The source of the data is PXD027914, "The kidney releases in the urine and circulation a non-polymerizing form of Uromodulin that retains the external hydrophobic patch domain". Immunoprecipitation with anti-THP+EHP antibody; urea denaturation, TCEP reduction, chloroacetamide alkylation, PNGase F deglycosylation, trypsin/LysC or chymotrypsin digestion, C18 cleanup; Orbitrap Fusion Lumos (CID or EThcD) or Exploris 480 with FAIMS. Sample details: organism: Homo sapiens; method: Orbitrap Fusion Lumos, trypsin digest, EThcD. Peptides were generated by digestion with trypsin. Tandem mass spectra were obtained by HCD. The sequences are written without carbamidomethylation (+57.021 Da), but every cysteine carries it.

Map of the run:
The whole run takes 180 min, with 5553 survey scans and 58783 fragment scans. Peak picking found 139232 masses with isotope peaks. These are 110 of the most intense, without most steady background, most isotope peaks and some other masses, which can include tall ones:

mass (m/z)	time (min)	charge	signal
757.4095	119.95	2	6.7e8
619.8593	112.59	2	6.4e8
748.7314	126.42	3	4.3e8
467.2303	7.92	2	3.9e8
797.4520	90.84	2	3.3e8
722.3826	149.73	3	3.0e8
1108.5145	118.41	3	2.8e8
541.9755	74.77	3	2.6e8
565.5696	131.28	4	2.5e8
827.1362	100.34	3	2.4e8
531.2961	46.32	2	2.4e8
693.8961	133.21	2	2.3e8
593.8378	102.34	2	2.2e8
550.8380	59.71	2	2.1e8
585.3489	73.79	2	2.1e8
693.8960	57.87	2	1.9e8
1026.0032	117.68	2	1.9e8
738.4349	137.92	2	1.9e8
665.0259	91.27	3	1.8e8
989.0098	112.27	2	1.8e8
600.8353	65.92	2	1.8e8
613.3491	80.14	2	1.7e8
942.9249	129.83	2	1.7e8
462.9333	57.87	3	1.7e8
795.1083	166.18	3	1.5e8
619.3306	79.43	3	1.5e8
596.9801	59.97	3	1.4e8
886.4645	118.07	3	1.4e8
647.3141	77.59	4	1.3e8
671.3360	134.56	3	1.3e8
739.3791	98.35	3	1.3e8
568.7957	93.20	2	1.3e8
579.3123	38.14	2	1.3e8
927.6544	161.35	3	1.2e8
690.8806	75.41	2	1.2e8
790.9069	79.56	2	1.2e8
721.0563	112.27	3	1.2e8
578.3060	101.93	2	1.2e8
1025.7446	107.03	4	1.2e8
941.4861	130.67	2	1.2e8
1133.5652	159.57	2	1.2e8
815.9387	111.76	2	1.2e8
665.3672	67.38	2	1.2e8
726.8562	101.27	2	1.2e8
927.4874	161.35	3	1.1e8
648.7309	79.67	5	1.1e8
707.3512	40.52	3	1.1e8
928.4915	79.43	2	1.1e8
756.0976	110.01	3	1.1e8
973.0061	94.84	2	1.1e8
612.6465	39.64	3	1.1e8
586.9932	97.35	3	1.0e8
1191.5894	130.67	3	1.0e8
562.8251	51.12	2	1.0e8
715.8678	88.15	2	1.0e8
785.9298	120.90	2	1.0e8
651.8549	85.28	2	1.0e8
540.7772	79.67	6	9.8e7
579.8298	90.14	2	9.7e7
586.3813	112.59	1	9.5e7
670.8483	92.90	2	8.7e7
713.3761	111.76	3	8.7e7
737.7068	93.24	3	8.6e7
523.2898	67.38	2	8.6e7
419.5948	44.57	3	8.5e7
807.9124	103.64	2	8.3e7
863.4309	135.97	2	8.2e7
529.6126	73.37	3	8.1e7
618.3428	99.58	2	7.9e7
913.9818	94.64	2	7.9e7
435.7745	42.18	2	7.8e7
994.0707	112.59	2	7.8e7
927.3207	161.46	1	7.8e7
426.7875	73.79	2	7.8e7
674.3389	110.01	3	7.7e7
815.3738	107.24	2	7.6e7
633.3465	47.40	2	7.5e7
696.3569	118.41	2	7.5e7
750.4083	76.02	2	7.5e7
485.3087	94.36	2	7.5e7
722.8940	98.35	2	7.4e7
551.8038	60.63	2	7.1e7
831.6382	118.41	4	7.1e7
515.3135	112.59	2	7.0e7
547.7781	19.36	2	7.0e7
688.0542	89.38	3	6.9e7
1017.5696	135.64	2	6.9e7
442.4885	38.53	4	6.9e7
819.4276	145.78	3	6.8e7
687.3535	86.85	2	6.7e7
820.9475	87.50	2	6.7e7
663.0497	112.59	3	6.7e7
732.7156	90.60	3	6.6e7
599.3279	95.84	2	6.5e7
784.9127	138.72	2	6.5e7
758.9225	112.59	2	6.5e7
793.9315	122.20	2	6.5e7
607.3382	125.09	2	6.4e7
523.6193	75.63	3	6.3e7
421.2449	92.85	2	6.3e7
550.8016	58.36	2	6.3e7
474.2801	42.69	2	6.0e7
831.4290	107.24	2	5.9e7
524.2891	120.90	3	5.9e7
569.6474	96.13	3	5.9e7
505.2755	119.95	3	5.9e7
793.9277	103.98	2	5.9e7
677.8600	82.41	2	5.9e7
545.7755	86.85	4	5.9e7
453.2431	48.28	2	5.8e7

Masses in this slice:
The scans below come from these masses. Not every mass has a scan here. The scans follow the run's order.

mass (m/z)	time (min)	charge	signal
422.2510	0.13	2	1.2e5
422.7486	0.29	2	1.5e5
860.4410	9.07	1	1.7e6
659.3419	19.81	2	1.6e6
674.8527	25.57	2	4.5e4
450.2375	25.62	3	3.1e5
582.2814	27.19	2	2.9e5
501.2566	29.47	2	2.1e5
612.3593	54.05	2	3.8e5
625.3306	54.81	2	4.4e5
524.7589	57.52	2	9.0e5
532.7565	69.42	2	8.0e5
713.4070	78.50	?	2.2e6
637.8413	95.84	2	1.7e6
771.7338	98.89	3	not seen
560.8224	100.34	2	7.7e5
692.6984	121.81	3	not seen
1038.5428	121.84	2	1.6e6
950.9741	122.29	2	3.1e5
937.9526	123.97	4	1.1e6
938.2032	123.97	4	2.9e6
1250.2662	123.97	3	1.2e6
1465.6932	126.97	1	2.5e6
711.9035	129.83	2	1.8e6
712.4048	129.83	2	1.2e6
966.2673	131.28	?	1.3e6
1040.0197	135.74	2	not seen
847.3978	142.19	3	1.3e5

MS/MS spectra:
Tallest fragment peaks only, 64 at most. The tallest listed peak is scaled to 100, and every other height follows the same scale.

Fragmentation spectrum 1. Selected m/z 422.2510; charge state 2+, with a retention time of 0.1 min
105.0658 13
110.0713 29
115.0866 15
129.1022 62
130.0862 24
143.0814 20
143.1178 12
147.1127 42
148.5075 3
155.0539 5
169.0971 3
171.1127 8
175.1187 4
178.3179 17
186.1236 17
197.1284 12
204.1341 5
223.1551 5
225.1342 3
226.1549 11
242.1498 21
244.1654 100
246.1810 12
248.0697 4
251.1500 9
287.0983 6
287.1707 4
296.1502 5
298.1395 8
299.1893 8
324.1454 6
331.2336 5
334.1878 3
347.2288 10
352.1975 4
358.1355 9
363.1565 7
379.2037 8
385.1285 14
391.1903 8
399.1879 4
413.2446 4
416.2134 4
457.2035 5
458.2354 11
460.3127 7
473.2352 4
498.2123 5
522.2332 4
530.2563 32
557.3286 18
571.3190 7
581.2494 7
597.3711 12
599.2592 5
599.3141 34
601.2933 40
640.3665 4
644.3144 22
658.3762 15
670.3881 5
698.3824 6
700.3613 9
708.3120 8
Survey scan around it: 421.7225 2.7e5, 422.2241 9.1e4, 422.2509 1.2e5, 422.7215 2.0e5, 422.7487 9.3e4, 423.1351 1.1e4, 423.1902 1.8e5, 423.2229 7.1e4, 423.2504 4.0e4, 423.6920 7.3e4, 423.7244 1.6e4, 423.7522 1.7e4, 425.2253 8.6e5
Fragment ions:
m/z 147.11: y1
m/z 331.23: y3
m/z 557.33: y5
m/z 658.38: y6
m/z 186.12: b2
m/z 287.17: b3
m/z 129.10: y1-18
m/z 130.09: y1-17
m/z 640.37: y6-18
m/z 169.10: b2-17
m/z 413.24: precursor-18^2+
Best hit: GKTPEALK (prob. 0.50)
Probable second peptide in the scan: AAVAGGGDPK, charge 2, m/z 421.72; its peaks: b2 143.08, b3 242.15, y2 244.17, y4 416.21, y5 473.24, y6 530.26, y7 601.29, y8 700.36

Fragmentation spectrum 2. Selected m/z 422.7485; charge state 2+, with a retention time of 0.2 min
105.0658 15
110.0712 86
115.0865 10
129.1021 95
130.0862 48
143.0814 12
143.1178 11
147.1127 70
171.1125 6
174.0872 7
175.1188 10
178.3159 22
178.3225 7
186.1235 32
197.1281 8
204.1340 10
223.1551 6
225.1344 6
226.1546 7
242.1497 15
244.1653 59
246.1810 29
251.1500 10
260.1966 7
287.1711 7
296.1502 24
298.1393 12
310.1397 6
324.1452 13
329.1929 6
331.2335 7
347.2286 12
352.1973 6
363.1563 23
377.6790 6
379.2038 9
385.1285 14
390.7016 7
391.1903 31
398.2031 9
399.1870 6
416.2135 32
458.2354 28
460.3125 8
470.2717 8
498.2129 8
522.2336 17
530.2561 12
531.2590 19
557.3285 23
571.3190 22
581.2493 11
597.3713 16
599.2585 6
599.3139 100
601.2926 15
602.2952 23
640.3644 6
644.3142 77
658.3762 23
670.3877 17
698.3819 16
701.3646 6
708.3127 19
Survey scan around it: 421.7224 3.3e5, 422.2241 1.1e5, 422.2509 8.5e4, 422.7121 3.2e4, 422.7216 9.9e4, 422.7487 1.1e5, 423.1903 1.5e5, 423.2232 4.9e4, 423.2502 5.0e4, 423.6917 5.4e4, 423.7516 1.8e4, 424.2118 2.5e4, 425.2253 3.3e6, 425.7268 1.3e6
Fragment ions:
m/z 147.11: y1
m/z 260.20: y2
m/z 331.23: y3
m/z 557.33: y5
m/z 658.38: y6
m/z 186.12: b2
m/z 287.17: b3
m/z 129.10: y1-18
m/z 130.09: y1-17
m/z 640.36: y6-18
Best hit: GKTPEALK at M+1 (prob. 0.90)

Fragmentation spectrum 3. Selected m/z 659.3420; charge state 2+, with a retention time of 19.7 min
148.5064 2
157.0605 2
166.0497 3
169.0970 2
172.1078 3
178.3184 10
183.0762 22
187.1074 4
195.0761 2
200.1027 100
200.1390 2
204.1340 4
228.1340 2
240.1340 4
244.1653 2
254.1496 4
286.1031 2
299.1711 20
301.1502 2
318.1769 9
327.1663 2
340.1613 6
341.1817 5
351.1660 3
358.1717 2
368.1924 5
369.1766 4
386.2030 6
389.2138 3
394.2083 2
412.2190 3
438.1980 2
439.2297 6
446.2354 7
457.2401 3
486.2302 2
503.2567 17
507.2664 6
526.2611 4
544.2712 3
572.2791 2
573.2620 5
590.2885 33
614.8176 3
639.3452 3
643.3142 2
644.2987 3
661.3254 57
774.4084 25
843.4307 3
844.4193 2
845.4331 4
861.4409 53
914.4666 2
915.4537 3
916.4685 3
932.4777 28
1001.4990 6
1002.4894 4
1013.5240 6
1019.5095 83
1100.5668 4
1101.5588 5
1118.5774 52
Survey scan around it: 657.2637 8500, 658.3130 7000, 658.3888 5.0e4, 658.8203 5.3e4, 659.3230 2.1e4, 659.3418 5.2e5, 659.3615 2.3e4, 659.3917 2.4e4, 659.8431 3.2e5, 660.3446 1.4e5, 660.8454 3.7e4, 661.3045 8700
Fragment ions:
m/z 204.13: y2
m/z 318.18: y3
m/z 389.21: y4
m/z 446.24: y5
m/z 503.26: y6
m/z 590.29: y7
m/z 661.33: y8
m/z 774.41: y9
m/z 861.44: y10
m/z 932.48: y11
m/z 1019.51: y12
m/z 1118.58: y13
m/z 200.10: b2
m/z 299.17: b3
m/z 386.20: b4
m/z 457.24: b5
m/z 544.27: b6
m/z 187.11: y2-17
m/z 301.15: y3-17
m/z 486.23: y6-17
m/z 572.28: y7-18
m/z 573.26: y7-17
m/z 643.31: y8-18
m/z 644.30: y8-17
m/z 843.43: y10-18
m/z 844.42: y10-17
m/z 914.47: y11-18
m/z 915.45: y11-17
m/z 1001.50: y12-18
m/z 1002.49: y12-17
m/z 1100.57: y13-18
m/z 1101.56: y13-17
m/z 614.82: y14-18^2+
m/z 183.08: b2-17
m/z 368.19: b4-18
m/z 369.18: b4-17
m/z 439.23: b5-18
m/z 526.26: b6-18
m/z 639.35: b7-18
m/z 172.11: a2
m/z 200.14: int(QV-28)
m/z 228.13: int(QV)
Best hit: AQVSASIASGGANGK (prob. 0.99)

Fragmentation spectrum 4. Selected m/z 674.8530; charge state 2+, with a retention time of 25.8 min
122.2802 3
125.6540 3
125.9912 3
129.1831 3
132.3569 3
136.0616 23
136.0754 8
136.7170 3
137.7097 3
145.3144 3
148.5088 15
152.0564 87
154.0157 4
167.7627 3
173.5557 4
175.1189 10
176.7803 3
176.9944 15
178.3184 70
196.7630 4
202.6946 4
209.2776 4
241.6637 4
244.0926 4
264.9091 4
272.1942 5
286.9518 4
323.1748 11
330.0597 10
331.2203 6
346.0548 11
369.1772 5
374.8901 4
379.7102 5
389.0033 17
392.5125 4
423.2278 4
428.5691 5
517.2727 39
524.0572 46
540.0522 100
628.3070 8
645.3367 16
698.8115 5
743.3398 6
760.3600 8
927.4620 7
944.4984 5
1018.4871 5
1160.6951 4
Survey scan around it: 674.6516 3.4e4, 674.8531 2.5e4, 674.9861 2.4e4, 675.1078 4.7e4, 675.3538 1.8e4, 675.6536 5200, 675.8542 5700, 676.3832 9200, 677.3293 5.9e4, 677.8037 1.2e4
Fragment ions:
m/z 175.12: y1
m/z 331.22: y2
m/z 645.34: y5
m/z 760.36: y6
m/z 944.50: y8
m/z 1018.49: b10
m/z 628.31: y5-17
m/z 743.34: y6-17
m/z 927.46: y8-17
m/z 136.08: imm. Y
Best hit: AAYVLADANERR (prob. 0.90)

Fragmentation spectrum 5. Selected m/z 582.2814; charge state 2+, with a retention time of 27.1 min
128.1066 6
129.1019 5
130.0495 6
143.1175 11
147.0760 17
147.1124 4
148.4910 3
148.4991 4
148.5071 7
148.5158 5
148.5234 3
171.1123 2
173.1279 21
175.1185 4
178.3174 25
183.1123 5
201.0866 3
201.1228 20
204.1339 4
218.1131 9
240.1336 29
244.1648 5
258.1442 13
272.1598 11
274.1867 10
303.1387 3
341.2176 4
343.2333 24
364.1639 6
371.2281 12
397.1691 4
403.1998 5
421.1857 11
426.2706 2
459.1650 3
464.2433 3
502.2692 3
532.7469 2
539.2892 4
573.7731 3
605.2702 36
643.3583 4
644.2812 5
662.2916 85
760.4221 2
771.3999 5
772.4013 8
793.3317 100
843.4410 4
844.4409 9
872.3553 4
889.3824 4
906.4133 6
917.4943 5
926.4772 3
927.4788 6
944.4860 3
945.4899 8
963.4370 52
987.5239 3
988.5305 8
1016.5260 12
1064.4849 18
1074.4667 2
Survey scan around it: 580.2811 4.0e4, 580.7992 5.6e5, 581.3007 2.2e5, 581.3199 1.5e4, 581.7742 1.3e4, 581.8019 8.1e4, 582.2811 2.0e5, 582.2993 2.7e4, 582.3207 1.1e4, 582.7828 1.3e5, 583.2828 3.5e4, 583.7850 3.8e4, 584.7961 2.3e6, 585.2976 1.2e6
Fragment ions:
m/z 147.11: y1
m/z 204.13: y2
m/z 364.16: y3
m/z 421.19: y4
m/z 605.27: y6
m/z 303.14: y6^2+
m/z 662.29: y7
m/z 793.33: y8
m/z 397.17: y8^2+
m/z 906.41: y9
m/z 963.44: y10
m/z 1064.48: y11
m/z 532.75: y11^2+
m/z 201.12: b2
m/z 258.14: b3
m/z 371.23: b4
m/z 502.27: b5
m/z 129.10: y1-18
m/z 644.28: y7-18
m/z 889.38: y9-17
m/z 183.11: b2-18
m/z 240.13: b3-18
m/z 173.13: a2
m/z 343.23: a4
m/z 143.12: int(GI-28)
m/z 171.11: int(GI)
m/z 272.16: int(TGI)
m/z 403.20: int(TGIM)
m/z 459.17: int(PSGCG)
Best hit: VTGIMGPSGCGK (prob. 0.99)

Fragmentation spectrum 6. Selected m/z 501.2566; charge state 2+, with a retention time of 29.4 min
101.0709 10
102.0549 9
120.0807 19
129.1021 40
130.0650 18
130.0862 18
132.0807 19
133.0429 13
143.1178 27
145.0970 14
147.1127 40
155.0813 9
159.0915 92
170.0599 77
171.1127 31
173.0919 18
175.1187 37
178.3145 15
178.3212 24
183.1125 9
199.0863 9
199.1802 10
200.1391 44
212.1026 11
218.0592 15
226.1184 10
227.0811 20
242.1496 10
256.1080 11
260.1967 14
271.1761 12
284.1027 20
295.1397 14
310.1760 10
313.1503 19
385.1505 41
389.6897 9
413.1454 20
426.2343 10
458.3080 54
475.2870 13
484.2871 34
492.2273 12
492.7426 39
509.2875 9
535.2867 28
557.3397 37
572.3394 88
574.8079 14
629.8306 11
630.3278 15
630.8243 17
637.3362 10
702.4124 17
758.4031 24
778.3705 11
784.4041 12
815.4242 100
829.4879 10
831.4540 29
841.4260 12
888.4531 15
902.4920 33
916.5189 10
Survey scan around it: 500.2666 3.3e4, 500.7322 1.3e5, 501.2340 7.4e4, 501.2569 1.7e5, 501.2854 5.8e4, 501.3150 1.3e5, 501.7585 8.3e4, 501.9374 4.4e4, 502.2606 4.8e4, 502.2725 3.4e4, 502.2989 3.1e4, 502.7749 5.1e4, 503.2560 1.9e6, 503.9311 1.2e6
Fragment ions:
m/z 147.11: y1
m/z 260.20: y2
m/z 475.29: y4
m/z 572.34: y5
m/z 758.40: y7
m/z 815.42: y8
m/z 129.10: y1-18
m/z 130.09: y1-17
m/z 492.74: precursor-17^2+
m/z 295.14: int(PNT-18)
m/z 313.15: int(PNT)
m/z 426.23: int(PNTI)
m/z 102.05: imm. E
m/z 159.09: imm. W
Best hit: WGGEPNTIK (prob. 0.99)

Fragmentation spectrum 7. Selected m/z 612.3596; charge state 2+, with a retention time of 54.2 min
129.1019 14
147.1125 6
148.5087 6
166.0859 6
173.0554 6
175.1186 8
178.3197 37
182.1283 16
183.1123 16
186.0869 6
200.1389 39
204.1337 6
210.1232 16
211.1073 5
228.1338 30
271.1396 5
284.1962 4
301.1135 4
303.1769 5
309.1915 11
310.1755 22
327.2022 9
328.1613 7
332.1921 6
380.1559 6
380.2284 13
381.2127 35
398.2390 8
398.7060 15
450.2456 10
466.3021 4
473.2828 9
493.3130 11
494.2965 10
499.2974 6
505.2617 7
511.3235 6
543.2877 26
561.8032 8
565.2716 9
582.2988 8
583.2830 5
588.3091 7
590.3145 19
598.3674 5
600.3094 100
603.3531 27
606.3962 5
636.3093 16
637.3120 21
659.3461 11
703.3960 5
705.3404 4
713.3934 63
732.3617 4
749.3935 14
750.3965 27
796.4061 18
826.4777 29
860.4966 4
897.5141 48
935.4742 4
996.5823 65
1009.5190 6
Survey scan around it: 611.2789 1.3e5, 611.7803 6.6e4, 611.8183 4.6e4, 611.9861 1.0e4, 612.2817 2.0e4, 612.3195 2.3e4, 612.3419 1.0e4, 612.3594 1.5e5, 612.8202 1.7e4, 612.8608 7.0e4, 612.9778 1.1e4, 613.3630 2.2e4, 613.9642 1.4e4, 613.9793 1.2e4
Fragment ions:
m/z 147.11: y1
m/z 204.13: y2
m/z 332.19: y4
m/z 543.29: y6
m/z 600.31: y7
m/z 713.39: y8
m/z 826.48: y9
m/z 897.51: y10
m/z 996.58: y11
m/z 228.13: b2
m/z 327.20: b3
m/z 398.24: b4
m/z 511.32: b5
m/z 129.10: y1-18
m/z 583.28: y7-17
m/z 210.12: b2-18
m/z 211.11: b2-17
m/z 309.19: b3-18
m/z 310.18: b3-17
m/z 380.23: b4-18
m/z 381.21: b4-17
m/z 493.31: b5-18
m/z 494.30: b5-17
m/z 606.40: b6-18
m/z 200.14: a2
m/z 603.35: precursor-18^2+
m/z 186.09: int(GAG)
m/z 284.20: int(VAL)
Best hit: QVVALIGPNGAGK (prob. 0.99)
Probable second peptide in the scan: GDDGQLADFAGR, charge 2, m/z 611.28; its peaks: b2 173.06, y1 175.12, y3 303.18, y4 450.25, y5 565.27, y6 636.31, y7 749.39

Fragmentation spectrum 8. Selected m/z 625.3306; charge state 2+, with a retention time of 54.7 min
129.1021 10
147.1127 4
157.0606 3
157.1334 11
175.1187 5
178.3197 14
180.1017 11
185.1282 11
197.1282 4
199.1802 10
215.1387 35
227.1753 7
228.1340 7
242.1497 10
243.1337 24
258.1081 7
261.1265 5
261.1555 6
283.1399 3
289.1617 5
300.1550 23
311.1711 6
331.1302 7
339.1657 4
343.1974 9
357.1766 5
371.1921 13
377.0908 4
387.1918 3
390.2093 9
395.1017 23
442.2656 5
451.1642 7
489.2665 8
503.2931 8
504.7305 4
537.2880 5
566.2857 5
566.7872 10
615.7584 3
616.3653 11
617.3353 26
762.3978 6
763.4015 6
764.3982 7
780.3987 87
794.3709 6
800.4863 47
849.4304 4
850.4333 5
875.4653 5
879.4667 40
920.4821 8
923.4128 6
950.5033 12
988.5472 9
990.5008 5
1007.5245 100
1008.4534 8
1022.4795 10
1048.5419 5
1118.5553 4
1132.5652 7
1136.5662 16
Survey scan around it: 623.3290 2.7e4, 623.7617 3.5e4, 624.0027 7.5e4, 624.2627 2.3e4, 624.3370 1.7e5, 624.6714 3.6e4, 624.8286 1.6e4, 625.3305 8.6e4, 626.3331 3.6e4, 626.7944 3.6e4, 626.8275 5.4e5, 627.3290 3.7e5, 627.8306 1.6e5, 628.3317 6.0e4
Fragment ions:
m/z 175.12: y1
m/z 289.16: y2
m/z 390.21: y3
m/z 503.29: y4
m/z 617.34: y5
m/z 780.40: y6
m/z 879.47: y7
m/z 950.50: y8
m/z 1007.52: y9
m/z 1136.57: y10
m/z 243.13: b2
m/z 300.16: b3
m/z 371.19: b4
m/z 990.50: y9-17
m/z 1118.56: y10-18
m/z 215.14: a2
m/z 343.20: a4
m/z 228.13: int(NL)
m/z 258.11: int(EGA)
m/z 357.18: int(EGAV)
Best hit: LEGAVYNLTNR (prob. 0.99)

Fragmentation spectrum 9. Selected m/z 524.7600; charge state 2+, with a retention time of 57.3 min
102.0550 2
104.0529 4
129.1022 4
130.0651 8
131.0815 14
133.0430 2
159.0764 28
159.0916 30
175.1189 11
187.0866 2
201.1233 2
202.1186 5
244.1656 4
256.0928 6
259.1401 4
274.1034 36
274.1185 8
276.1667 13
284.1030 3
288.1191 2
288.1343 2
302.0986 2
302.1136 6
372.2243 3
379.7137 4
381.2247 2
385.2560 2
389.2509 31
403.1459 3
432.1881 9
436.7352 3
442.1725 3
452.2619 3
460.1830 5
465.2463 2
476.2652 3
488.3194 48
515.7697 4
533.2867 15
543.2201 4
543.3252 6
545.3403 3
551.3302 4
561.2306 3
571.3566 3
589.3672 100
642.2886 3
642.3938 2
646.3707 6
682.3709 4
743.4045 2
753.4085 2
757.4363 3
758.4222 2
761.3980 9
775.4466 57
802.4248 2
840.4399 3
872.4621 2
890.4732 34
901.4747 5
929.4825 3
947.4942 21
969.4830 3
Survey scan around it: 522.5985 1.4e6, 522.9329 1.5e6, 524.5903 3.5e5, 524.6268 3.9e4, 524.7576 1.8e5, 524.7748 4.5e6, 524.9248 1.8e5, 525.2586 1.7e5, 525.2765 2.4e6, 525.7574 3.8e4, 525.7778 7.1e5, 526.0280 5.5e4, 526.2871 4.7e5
Fragment ions:
m/z 175.12: y1
m/z 476.27: y4
m/z 533.29: y5
m/z 646.37: y6
m/z 761.40: y7
m/z 159.08: b2
m/z 288.12: b3
m/z 403.15: b4
m/z 131.08: a2
m/z 102.06: imm. E
m/z 104.05: imm. M
Best hit: TGEDLGGMLR (prob. 0.99)
Probable second peptide in the scan: TGDWTVITR, charge 2, m/z 524.78; its peaks: b3 274.10, y2 276.17, y3 389.25, b4 460.18, y4 488.32, b5 561.23, y5 589.37, y6 775.45, y7 890.47, y8 947.49

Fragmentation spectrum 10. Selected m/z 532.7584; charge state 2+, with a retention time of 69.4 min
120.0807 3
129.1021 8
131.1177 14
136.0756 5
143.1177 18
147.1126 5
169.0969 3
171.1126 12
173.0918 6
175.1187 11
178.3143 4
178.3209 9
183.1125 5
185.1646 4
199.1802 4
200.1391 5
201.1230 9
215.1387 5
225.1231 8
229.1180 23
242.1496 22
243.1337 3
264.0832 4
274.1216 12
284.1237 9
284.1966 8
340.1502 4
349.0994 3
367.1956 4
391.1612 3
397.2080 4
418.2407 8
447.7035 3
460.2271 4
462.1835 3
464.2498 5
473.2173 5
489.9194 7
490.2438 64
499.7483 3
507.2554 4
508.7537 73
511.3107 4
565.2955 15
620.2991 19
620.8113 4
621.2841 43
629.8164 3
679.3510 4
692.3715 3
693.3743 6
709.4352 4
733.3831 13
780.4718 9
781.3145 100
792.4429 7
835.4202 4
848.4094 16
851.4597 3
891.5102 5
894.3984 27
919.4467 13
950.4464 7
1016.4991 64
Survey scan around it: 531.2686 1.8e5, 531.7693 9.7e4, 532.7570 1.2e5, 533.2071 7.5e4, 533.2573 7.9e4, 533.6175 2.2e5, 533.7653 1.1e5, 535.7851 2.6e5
Fragment ions:
m/z 175.12: y1
m/z 490.24: y4
m/z 621.28: y5
m/z 781.31: y6
m/z 391.16: y6^2+
m/z 894.40: y7
m/z 447.70: y7^2+
m/z 171.11: b2
m/z 284.20: b3
m/z 473.22: y4-17
m/z 143.12: a2
Best hit: GLICMPMSR (prob. 0.98)
Probable second peptide in the scan: IQVELPADISDKDR, charge 3, m/z 533.62; its peaks: b2 242.15, y3 418.24, y5 620.30, y6 733.38, y7 848.41, y8 919.45, y9 1016.50

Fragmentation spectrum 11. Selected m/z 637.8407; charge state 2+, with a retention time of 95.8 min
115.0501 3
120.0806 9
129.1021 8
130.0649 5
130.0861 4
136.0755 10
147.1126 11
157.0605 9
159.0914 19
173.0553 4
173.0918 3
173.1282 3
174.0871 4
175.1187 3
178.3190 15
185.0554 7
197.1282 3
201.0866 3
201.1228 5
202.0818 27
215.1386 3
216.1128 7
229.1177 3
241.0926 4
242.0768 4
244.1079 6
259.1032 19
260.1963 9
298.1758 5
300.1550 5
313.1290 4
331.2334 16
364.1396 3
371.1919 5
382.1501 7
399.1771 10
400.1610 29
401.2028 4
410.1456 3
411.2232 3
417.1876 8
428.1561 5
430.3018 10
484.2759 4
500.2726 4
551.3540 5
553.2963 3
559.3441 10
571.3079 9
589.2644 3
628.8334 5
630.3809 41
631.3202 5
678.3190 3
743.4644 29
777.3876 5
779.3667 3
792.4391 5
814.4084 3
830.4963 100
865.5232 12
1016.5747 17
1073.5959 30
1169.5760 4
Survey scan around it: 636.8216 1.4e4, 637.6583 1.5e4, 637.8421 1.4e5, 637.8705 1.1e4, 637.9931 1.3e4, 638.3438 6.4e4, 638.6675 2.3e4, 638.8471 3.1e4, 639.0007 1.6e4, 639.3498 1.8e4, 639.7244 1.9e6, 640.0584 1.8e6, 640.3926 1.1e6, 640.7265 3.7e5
Fragment ions:
m/z 147.11: y1
m/z 260.20: y2
m/z 331.23: y3
m/z 430.30: y4
m/z 559.34: y5
m/z 630.38: y6
m/z 743.46: y7
m/z 830.50: y8
m/z 1016.57: y9
m/z 1073.60: y10
m/z 202.08: b2
m/z 259.10: b3
m/z 129.10: y1-18
m/z 130.09: y1-17
m/z 185.06: b2-17
m/z 241.09: b3-18
m/z 242.08: b3-17
m/z 428.16: b4-17
m/z 174.09: a2
m/z 628.83: precursor-18^2+
m/z 173.09: int(AE-28)
m/z 173.13: int(SL-28)
m/z 201.09: int(AE)
m/z 201.12: int(SL)
m/z 216.11: int(GW-28)
m/z 229.12: int(EV)
m/z 244.11: int(GW)
m/z 300.16: int(AEV)
m/z 371.19: int(AEVA)
m/z 401.20: int(SLAE)
m/z 159.09: imm. W
Best hit: SNGWSLAEVALK (prob. 0.99)

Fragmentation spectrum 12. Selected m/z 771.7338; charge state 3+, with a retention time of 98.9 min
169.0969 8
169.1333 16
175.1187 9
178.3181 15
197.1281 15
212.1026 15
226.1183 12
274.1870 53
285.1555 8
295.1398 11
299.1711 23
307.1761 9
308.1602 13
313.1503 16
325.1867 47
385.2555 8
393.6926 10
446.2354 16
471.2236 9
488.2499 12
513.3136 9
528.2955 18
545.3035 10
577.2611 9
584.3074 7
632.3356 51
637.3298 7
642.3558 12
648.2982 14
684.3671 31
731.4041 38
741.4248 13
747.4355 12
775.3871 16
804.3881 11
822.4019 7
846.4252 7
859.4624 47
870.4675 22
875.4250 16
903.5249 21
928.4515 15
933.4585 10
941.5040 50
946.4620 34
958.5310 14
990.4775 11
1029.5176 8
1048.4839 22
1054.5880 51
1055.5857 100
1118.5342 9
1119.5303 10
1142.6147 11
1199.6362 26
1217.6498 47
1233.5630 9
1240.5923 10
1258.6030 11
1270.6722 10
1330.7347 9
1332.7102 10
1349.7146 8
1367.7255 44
Fragment ions:
m/z 175.12: y1
m/z 274.19: y2
m/z 446.24: y4
m/z 545.30: y5
m/z 632.34: y6
m/z 731.40: y7
m/z 859.46: y8
m/z 958.53: y9
m/z 1055.59: y10
m/z 528.30: y10^2+
m/z 1142.61: y11
m/z 1199.64: y12
m/z 1270.67: y13
m/z 1367.73: y14
m/z 684.37: y14^2+
m/z 299.17: b3
m/z 804.39: b8
m/z 875.43: b9
m/z 946.46: b10
m/z 1258.60: b14
m/z 308.16: y6-17^2+
m/z 941.50: y9-17
m/z 1349.71: y14-18
m/z 928.45: b10-18
m/z 1240.59: b14-18
m/z 169.10: int(AP)
m/z 169.13: int(PV-28)
m/z 197.13: int(PV)
m/z 226.12: int(PAG)
m/z 313.15: int(PAGS)
m/z 325.19: int(PVQ)
m/z 577.26: int(PYSSAA)
Best hit: QGLPYSSAAAPAGSPVQVSVGDVR (prob. 0.99)

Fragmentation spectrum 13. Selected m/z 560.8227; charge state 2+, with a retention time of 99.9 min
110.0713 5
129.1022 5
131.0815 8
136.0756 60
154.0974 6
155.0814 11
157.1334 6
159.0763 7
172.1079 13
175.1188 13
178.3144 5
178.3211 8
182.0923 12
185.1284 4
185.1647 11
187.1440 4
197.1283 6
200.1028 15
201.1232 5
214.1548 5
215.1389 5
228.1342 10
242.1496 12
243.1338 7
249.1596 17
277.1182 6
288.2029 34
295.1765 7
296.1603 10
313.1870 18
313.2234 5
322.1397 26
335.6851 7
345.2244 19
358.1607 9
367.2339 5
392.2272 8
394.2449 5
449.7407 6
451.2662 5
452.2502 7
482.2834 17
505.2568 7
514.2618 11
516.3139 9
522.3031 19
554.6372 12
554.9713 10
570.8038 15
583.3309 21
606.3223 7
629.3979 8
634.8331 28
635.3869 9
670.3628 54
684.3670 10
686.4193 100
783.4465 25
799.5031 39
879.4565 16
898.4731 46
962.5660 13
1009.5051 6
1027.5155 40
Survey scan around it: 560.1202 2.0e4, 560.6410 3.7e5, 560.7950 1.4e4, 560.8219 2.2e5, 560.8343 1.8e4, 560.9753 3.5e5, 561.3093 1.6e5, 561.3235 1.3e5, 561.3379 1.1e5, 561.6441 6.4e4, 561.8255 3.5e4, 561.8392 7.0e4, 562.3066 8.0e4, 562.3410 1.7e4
Fragment ions:
m/z 175.12: y1
m/z 288.20: y2
m/z 516.31: y4
m/z 629.40: y5
m/z 686.42: y6
m/z 799.50: y7
m/z 962.57: y8
m/z 159.08: b2
m/z 322.14: b3
m/z 131.08: a2
m/z 136.08: imm. Y
Best hit: SAYIGLIDLR (prob. 0.99)
Probable second peptide in the scan: QALVGALEDLSTHGIR, charge 3, m/z 560.64; its peaks: b2 200.10, b3 313.19, y3 345.22, y4 482.28, y5 583.33, y6 670.36, y7 783.45, y8 898.47, y9 1027.52

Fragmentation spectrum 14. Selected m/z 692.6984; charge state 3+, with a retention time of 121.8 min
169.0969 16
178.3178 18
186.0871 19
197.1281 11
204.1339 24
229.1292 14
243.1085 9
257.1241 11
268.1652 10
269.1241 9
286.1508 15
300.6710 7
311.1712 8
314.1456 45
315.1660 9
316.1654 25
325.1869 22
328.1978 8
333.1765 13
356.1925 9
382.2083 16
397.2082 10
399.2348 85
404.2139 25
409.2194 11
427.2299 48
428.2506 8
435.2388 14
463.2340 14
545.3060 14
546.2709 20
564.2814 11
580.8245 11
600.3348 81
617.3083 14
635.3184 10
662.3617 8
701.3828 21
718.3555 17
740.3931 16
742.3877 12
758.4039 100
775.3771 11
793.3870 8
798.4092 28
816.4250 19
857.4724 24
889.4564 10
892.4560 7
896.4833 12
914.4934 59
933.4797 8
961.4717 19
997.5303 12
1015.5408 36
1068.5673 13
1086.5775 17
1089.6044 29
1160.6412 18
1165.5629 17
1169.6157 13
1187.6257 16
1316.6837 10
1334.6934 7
Fragment ions:
m/z 204.13: y2
m/z 333.18: y3
m/z 404.21: y4
m/z 600.33: y6
m/z 300.67: y6^2+
m/z 701.38: y7
m/z 758.40: y8
m/z 857.47: y9
m/z 914.49: y10
m/z 1015.54: y11
m/z 1086.58: y12
m/z 1187.63: y13
m/z 1334.69: y14
m/z 186.09: b3
m/z 257.12: b4
m/z 314.15: b5
m/z 427.23: b6
m/z 742.39: b9
m/z 889.46: b10
m/z 315.17: y3-18
m/z 740.39: y8-18
m/z 896.48: y10-18
m/z 997.53: y11-18
m/z 1068.57: y12-18
m/z 1169.62: y13-18
m/z 1316.68: y14-18
m/z 816.43: y17-18^2+
m/z 409.22: b6-18
m/z 229.13: a4
m/z 286.15: a5
m/z 399.23: a6
m/z 169.10: int(PA)
m/z 197.13: int(PV)
m/z 243.11: int(GGAG)
m/z 268.17: int(GIP)
m/z 316.17: int(PAF)
m/z 397.21: int(PVAE)
m/z 463.23: int(PAFF)
m/z 564.28: int(PAFFT)
m/z 635.32: int(PAFFTA)
Best hit: AGGAGIPAFFTATGVGTPVAEGK (prob. 0.99)

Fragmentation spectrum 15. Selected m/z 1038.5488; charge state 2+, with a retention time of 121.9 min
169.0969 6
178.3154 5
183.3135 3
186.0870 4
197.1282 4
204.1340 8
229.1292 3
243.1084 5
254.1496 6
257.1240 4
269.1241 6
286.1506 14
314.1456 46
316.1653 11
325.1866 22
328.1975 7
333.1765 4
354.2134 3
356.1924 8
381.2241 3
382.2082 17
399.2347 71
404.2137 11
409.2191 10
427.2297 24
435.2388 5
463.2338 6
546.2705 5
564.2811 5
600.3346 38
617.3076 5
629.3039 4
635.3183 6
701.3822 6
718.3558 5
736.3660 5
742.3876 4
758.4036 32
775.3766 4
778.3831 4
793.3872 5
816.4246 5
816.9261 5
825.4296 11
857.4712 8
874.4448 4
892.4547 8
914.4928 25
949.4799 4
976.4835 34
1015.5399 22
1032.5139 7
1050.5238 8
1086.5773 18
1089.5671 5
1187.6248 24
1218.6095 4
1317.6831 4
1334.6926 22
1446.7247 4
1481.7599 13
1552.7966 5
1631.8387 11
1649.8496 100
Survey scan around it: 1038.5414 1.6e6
Same neutral mass as scan 14, in a different charge state and at about the same time. Recurring here: scan 14's y7, y8, y9, y10, y11, y12, y13 and y14.
Fragment ions:
m/z 204.13: y2
m/z 333.18: y3
m/z 404.21: y4
m/z 600.33: y6
m/z 701.38: y7
m/z 758.40: y8
m/z 857.47: y9
m/z 914.49: y10
m/z 1015.54: y11
m/z 1086.58: y12
m/z 1187.62: y13
m/z 1334.69: y14
m/z 1481.76: y15
m/z 1552.80: y16
m/z 1649.85: y17
m/z 825.43: y17^2+
m/z 186.09: b3
m/z 257.12: b4
m/z 314.15: b5
m/z 427.23: b6
m/z 742.39: b9
m/z 1631.84: y17-18
m/z 816.42: y17-18^2+
m/z 409.22: b6-18
m/z 229.13: a4
m/z 286.15: a5
m/z 399.23: a6
m/z 169.10: int(PA)
m/z 197.13: int(PV)
m/z 243.11: int(GGAG)
m/z 316.17: int(PAF)
m/z 463.23: int(PAFF)
m/z 564.28: int(PAFFT)
m/z 635.32: int(PAFFTA)
m/z 816.93: y17-18^2+ M+1
Best hit: AGGAGIPAFFTATGVGTPVAEGK (prob. 0.90)

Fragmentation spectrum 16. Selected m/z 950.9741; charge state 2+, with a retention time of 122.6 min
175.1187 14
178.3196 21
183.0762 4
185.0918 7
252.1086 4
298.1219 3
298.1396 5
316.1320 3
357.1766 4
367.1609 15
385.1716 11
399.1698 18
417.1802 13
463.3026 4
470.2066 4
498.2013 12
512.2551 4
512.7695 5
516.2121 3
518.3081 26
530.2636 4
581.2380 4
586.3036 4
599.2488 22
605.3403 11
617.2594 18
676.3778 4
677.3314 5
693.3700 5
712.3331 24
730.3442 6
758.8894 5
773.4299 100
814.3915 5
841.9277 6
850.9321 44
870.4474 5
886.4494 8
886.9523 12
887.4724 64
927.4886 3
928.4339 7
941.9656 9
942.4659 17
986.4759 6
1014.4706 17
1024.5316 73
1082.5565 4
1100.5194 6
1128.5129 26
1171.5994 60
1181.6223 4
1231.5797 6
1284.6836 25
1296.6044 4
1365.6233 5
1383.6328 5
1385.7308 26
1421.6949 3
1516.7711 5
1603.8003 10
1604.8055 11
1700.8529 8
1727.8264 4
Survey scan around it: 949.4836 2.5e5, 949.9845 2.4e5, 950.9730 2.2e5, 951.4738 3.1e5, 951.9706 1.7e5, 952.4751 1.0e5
Fragment ions:
m/z 175.12: y1
m/z 518.31: y4
m/z 605.34: y5
m/z 676.38: y6
m/z 773.43: y7
m/z 887.47: y8
m/z 1024.53: y9
m/z 512.77: y9^2+
m/z 1171.60: y10
m/z 586.30: y10^2+
m/z 1284.68: y11
m/z 1385.73: y12
m/z 693.37: y12^2+
m/z 1516.77: y13
m/z 758.89: y13^2+
m/z 1603.80: y14
m/z 1700.85: y15
m/z 850.93: y15^2+
m/z 886.45: y16^2+
m/z 298.14: b3
m/z 385.17: b4
m/z 516.21: b5
m/z 617.26: b6
m/z 730.34: b7
m/z 1014.47: b9
m/z 1128.51: b10
m/z 1296.60: b12
m/z 1383.63: b13
m/z 870.45: y8-17
m/z 841.93: y15-18^2+
m/z 183.08: b2-18
m/z 367.16: b4-18
m/z 498.20: b5-18
m/z 599.25: b6-18
m/z 712.33: b7-18
m/z 1365.62: b13-18
m/z 357.18: a4
m/z 986.48: a9
m/z 1100.52: a10
m/z 941.97: precursor-18^2+
m/z 942.47: precursor-17^2+
m/z 185.09: int(PS)
m/z 252.11: int(HN)
m/z 298.12: int(PSM-18)
m/z 316.13: int(PSM)
m/z 417.18: int(PSMT)
m/z 530.26: int(PSMTL)
m/z 677.33: int(PSMTLF)
m/z 886.95: y16^2+ M+1
m/z 1604.81: y14 M+1
Best hit: (+42.01)-SAPSMTLFHNPASPFVR (prob. 0.99)

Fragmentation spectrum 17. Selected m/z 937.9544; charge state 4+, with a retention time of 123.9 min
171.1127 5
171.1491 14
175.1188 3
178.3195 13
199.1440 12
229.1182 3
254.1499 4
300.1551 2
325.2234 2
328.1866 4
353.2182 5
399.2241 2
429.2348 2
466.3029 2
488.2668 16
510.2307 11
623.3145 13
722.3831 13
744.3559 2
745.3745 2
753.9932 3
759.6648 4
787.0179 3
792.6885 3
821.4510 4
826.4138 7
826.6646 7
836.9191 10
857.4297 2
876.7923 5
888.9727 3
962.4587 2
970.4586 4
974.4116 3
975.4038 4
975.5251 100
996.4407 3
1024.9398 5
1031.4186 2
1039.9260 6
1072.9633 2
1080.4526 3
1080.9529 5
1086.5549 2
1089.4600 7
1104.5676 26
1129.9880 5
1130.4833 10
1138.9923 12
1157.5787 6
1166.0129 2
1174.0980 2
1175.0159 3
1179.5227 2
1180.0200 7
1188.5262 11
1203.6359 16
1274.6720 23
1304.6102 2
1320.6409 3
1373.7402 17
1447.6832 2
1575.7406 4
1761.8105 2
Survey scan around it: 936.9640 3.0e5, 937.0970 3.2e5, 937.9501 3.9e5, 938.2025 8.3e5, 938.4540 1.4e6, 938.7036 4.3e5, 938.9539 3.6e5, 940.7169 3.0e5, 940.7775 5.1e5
Fragment ions:
m/z 175.12: y1
m/z 510.23: y4
m/z 623.31: y5
m/z 722.38: y6
m/z 821.45: y7
m/z 975.53: y9
m/z 488.27: y9^2+
m/z 1104.57: y10
m/z 1203.64: y11
m/z 1274.67: y12
m/z 1373.74: y13
m/z 199.14: b2
m/z 328.19: b3
m/z 429.23: b4
m/z 744.36: b8
m/z 962.46: b10
m/z 1447.68: b14
m/z 1575.74: b15
m/z 1761.81: b16
m/z 996.44: b18^2+
m/z 1138.99: b21^2+
m/z 1188.53: b22^2+
m/z 1086.55: y10-18
m/z 1072.96: b20-18^2+
m/z 1129.99: b21-18^2+
m/z 1130.48: b21-17^2+
m/z 1179.52: b22-18^2+
m/z 1180.02: b22-17^2+
m/z 171.15: a2
m/z 171.11: int(VA)
m/z 229.12: int(VE)
m/z 254.15: int(PGV)
m/z 300.16: int(AVE)
m/z 353.22: int(PGVV)
m/z 399.22: int(VAVE)
m/z 466.30: int(PGVVI)
Best hit: VVETGGNSFAAEREQWDDGNNVVAVEPGVVIGYDR (prob. 0.99)

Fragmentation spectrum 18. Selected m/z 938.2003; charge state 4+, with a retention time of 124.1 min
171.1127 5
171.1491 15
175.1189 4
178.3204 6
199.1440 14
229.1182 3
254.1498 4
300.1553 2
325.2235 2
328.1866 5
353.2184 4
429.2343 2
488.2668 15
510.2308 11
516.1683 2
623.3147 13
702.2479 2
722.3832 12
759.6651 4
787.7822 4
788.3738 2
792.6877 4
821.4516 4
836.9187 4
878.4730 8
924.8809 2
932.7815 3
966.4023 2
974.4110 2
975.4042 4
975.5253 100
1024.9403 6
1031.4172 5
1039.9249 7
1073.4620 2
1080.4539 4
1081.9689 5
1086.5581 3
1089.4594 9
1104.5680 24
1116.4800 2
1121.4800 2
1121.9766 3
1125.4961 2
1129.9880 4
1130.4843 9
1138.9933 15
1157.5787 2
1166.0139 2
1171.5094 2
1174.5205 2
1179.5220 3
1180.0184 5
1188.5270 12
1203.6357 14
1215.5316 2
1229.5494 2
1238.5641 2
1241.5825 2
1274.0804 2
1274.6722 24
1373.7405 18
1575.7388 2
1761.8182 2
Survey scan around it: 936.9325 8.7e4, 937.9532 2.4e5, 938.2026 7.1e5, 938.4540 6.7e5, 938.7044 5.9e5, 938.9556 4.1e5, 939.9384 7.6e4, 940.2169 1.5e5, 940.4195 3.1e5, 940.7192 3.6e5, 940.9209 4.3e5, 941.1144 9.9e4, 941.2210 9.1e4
Fragment ions:
m/z 175.12: y1
m/z 510.23: y4
m/z 623.31: y5
m/z 722.38: y6
m/z 821.45: y7
m/z 878.47: y8
m/z 975.53: y9
m/z 488.27: y9^2+
m/z 1104.57: y10
m/z 1203.64: y11
m/z 1274.67: y12
m/z 1373.74: y13
m/z 199.14: b2
m/z 328.19: b3
m/z 429.23: b4
m/z 1575.74: b15
m/z 788.37: b15^2+
m/z 1761.82: b16
m/z 1081.97: b20^2+
m/z 1138.99: b21^2+
m/z 1188.53: b22^2+
m/z 1086.56: y10-18
m/z 1073.46: b20-17^2+
m/z 1129.99: b21-18^2+
m/z 1130.48: b21-17^2+
m/z 1179.52: b22-18^2+
m/z 1180.02: b22-17^2+
m/z 1229.55: b23-17^2+
m/z 171.15: a2
m/z 171.11: int(VA)
m/z 229.12: int(VE)
m/z 254.15: int(PGV)
m/z 300.16: int(AVE)
m/z 353.22: int(PGVV)
Best hit: VVETGGNSFAAEREQWDDGNNVVAVEPGVVIGYDR at M+1 (prob. 0.95)

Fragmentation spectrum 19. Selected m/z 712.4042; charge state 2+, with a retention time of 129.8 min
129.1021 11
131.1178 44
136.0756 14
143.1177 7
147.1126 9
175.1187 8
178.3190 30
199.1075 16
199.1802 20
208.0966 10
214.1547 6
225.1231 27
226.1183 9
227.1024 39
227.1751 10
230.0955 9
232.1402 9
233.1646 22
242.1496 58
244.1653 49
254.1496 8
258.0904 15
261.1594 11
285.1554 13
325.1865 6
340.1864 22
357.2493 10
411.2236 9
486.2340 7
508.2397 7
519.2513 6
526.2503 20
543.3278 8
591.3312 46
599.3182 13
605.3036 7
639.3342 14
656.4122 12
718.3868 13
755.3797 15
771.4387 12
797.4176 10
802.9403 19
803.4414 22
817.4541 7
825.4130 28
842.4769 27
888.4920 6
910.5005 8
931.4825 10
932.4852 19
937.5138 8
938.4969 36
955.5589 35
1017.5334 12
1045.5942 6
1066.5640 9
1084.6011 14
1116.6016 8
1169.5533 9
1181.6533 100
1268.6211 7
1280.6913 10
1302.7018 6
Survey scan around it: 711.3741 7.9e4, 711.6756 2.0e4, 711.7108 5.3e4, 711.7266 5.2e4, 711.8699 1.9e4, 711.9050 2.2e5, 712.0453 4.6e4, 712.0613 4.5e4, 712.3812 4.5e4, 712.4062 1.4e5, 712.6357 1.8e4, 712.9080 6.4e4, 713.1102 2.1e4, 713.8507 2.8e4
Fragment ions:
m/z 147.11: y1
m/z 244.17: y2
m/z 357.25: y3
m/z 543.33: y4
m/z 656.41: y5
m/z 771.44: y6
m/z 842.48: y7
m/z 955.56: y8
m/z 1084.60: y9
m/z 1181.65: y10
m/z 591.33: y10^2+
m/z 242.15: b2
m/z 1066.56: b9
m/z 129.10: y1-18
m/z 225.12: b2-17
m/z 214.15: a2
m/z 340.19: int(PEL)
m/z 411.22: int(PELA)
m/z 486.23: int(ADLW)
m/z 526.25: int(PELAD)
m/z 639.33: int(PELADL)
Best hit: LQPELADLWLPK at M+1 (prob. 0.99)

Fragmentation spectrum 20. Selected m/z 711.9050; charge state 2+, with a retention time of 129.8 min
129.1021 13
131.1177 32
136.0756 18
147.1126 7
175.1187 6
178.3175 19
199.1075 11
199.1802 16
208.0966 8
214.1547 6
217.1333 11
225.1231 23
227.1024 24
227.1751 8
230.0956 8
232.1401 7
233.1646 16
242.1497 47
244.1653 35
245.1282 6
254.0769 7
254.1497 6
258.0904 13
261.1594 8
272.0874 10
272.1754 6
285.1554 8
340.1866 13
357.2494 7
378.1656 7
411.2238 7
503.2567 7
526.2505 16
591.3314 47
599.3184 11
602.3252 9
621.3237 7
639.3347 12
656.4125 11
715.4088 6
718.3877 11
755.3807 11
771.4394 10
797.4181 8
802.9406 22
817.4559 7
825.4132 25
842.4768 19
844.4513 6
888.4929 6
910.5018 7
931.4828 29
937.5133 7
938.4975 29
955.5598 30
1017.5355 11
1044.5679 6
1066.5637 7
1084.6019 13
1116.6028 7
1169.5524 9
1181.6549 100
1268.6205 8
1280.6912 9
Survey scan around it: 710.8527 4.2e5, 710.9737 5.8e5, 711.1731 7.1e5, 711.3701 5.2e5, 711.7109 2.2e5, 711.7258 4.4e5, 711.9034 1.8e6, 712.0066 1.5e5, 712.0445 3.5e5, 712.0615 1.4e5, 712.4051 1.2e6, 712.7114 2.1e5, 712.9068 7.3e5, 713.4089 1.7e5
Fragment ions:
m/z 147.11: y1
m/z 244.17: y2
m/z 357.25: y3
m/z 656.41: y5
m/z 771.44: y6
m/z 842.48: y7
m/z 955.56: y8
m/z 1084.60: y9
m/z 1181.65: y10
m/z 591.33: y10^2+
m/z 242.15: b2
m/z 1066.56: b9
m/z 129.10: y1-18
m/z 225.12: b2-17
m/z 214.15: a2
m/z 340.19: int(PEL)
m/z 411.22: int(PELA)
m/z 526.25: int(PELAD)
m/z 639.33: int(PELADL)
Best hit: LQPELADLWLPK (prob. 0.99)

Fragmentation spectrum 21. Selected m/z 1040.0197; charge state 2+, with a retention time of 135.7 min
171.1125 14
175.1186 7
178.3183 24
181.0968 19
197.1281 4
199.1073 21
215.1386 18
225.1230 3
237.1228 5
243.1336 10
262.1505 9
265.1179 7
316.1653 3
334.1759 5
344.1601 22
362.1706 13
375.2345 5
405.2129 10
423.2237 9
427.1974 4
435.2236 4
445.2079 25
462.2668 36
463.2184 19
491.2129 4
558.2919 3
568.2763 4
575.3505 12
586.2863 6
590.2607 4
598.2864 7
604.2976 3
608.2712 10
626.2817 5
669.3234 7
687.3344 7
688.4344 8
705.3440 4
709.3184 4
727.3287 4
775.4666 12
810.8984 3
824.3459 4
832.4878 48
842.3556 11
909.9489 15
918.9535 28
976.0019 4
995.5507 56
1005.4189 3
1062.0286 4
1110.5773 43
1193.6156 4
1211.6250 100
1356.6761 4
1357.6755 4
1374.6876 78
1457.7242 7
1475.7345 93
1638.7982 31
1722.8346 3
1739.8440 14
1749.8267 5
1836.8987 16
Fragment ions:
m/z 175.12: y1
m/z 262.15: y2
m/z 375.23: y3
m/z 462.27: y4
m/z 575.35: y5
m/z 688.43: y6
m/z 775.47: y7
m/z 832.49: y8
m/z 995.55: y9
m/z 1110.58: y10
m/z 1211.63: y11
m/z 1374.69: y12
m/z 1475.73: y13
m/z 1638.80: y14
m/z 1739.84: y15
m/z 1836.90: y16
m/z 918.95: y16^2+
m/z 243.13: b2
m/z 604.30: b5
m/z 705.34: b6
m/z 1193.62: y11-18
m/z 1356.68: y12-18
m/z 1457.72: y13-18
m/z 810.90: y14-18^2+
m/z 1722.83: y15-17
m/z 909.95: y16-18^2+
m/z 225.12: b2-18
m/z 423.22: b4-18
m/z 586.29: b5-18
m/z 687.33: b6-18
m/z 215.14: a2
m/z 171.11: int(PT-28)
m/z 181.10: int(PT-18)
m/z 199.11: int(PT)
m/z 237.12: int(TY-28)
m/z 265.12: int(TY)
m/z 344.16: int(PTY-18)
m/z 362.17: int(PTY)
m/z 463.22: int(PTYT)
m/z 626.28: int(PTYTY)
m/z 727.33: int(PTYTYT)
m/z 1357.68: y12-18 M+1
Best hit: ELPTYTYTDYGSLISLSR (prob. 0.99)

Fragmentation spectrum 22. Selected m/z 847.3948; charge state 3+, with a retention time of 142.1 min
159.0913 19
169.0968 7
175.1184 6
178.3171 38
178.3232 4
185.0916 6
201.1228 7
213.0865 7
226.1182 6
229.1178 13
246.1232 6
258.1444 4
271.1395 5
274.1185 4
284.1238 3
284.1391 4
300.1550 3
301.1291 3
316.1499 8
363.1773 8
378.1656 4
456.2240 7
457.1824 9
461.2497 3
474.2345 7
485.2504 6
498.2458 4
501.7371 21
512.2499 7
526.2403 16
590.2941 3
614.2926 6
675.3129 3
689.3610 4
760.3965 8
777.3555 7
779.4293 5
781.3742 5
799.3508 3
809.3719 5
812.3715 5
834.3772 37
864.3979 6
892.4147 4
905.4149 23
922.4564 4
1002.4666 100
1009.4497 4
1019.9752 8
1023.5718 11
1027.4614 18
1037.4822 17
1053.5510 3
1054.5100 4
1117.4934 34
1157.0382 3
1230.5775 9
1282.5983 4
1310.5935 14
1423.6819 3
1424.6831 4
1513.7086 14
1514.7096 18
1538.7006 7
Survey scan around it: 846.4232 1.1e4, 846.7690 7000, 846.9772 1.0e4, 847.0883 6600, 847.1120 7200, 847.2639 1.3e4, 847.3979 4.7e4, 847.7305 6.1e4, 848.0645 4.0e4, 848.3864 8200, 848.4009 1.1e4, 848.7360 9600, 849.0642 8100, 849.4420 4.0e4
Fragment ions:
m/z 175.12: y1
m/z 485.25: y3
m/z 614.29: y4
m/z 777.36: y5
m/z 834.38: y6
m/z 905.41: y7
m/z 1002.47: y8
m/z 501.74: y8^2+
m/z 1117.49: y9
m/z 1230.58: y10
m/z 1513.71: y12
m/z 1019.98: y16^2+
m/z 229.12: b2
m/z 316.15: b3
m/z 864.40: b7
m/z 1027.46: b8
m/z 1310.59: b10
m/z 1423.68: b11
m/z 1538.70: b12
m/z 1009.45: b8-18
m/z 809.37: b13-18^2+
m/z 201.12: a2
m/z 1282.60: a10
m/z 169.10: int(PA)
m/z 185.09: int(DP-28)
m/z 213.09: int(DP)
m/z 226.12: int(PQ)
m/z 246.12: int(SW-28)
m/z 274.12: int(SW)
m/z 284.12: int(DPA)
m/z 284.14: int(WP)
m/z 301.13: int(HY)
m/z 363.18: int(PQH)
m/z 512.25: int(PWID)
m/z 526.24: int(PQHY)
m/z 159.09: imm. W
m/z 1424.68: b11 M+1
m/z 1514.71: y12 M+1
Best hit: LDSWPQHYPWIDPAGYEYFR (prob. 0.99)

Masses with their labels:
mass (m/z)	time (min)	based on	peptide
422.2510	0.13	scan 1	GKTPEALK (uncertain)
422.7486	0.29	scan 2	GKTPEALK at M+1
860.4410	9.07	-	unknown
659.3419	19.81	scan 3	AQVSASIASGGANGK
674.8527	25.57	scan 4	AAYVLADANERR
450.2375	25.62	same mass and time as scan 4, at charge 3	AAYVLADANERR
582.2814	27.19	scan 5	VTGIMGPSGCGK
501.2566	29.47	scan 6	WGGEPNTIK
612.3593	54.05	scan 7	QVVALIGPNGAGK
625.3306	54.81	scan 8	LEGAVYNLTNR
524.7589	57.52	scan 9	TGEDLGGMLR
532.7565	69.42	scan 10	GLICMPMSR
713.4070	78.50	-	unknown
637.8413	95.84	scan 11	SNGWSLAEVALK
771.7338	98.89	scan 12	QGLPYSSAAAPAGSPVQVSVGDVR
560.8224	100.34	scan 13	SAYIGLIDLR
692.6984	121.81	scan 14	AGGAGIPAFFTATGVGTPVAEGK
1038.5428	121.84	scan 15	AGGAGIPAFFTATGVGTPVAEGK
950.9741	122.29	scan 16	(+42.01)-SAPSMTLFHNPASPFVR
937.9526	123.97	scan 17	VVETGGNSFAAEREQWDDGNNVVAVEPGVVIGYDR
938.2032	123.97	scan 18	VVETGGNSFAAEREQWDDGNNVVAVEPGVVIGYDR at M+1
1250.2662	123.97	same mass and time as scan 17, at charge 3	VVETGGNSFAAEREQWDDGNNVVAVEPGVVIGYDR
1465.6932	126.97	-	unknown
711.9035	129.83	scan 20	LQPELADLWLPK
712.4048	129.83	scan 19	LQPELADLWLPK at M+1
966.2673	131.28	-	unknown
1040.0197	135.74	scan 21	ELPTYTYTDYGSLISLSR
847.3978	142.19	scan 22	LDSWPQHYPWIDPAGYEYFR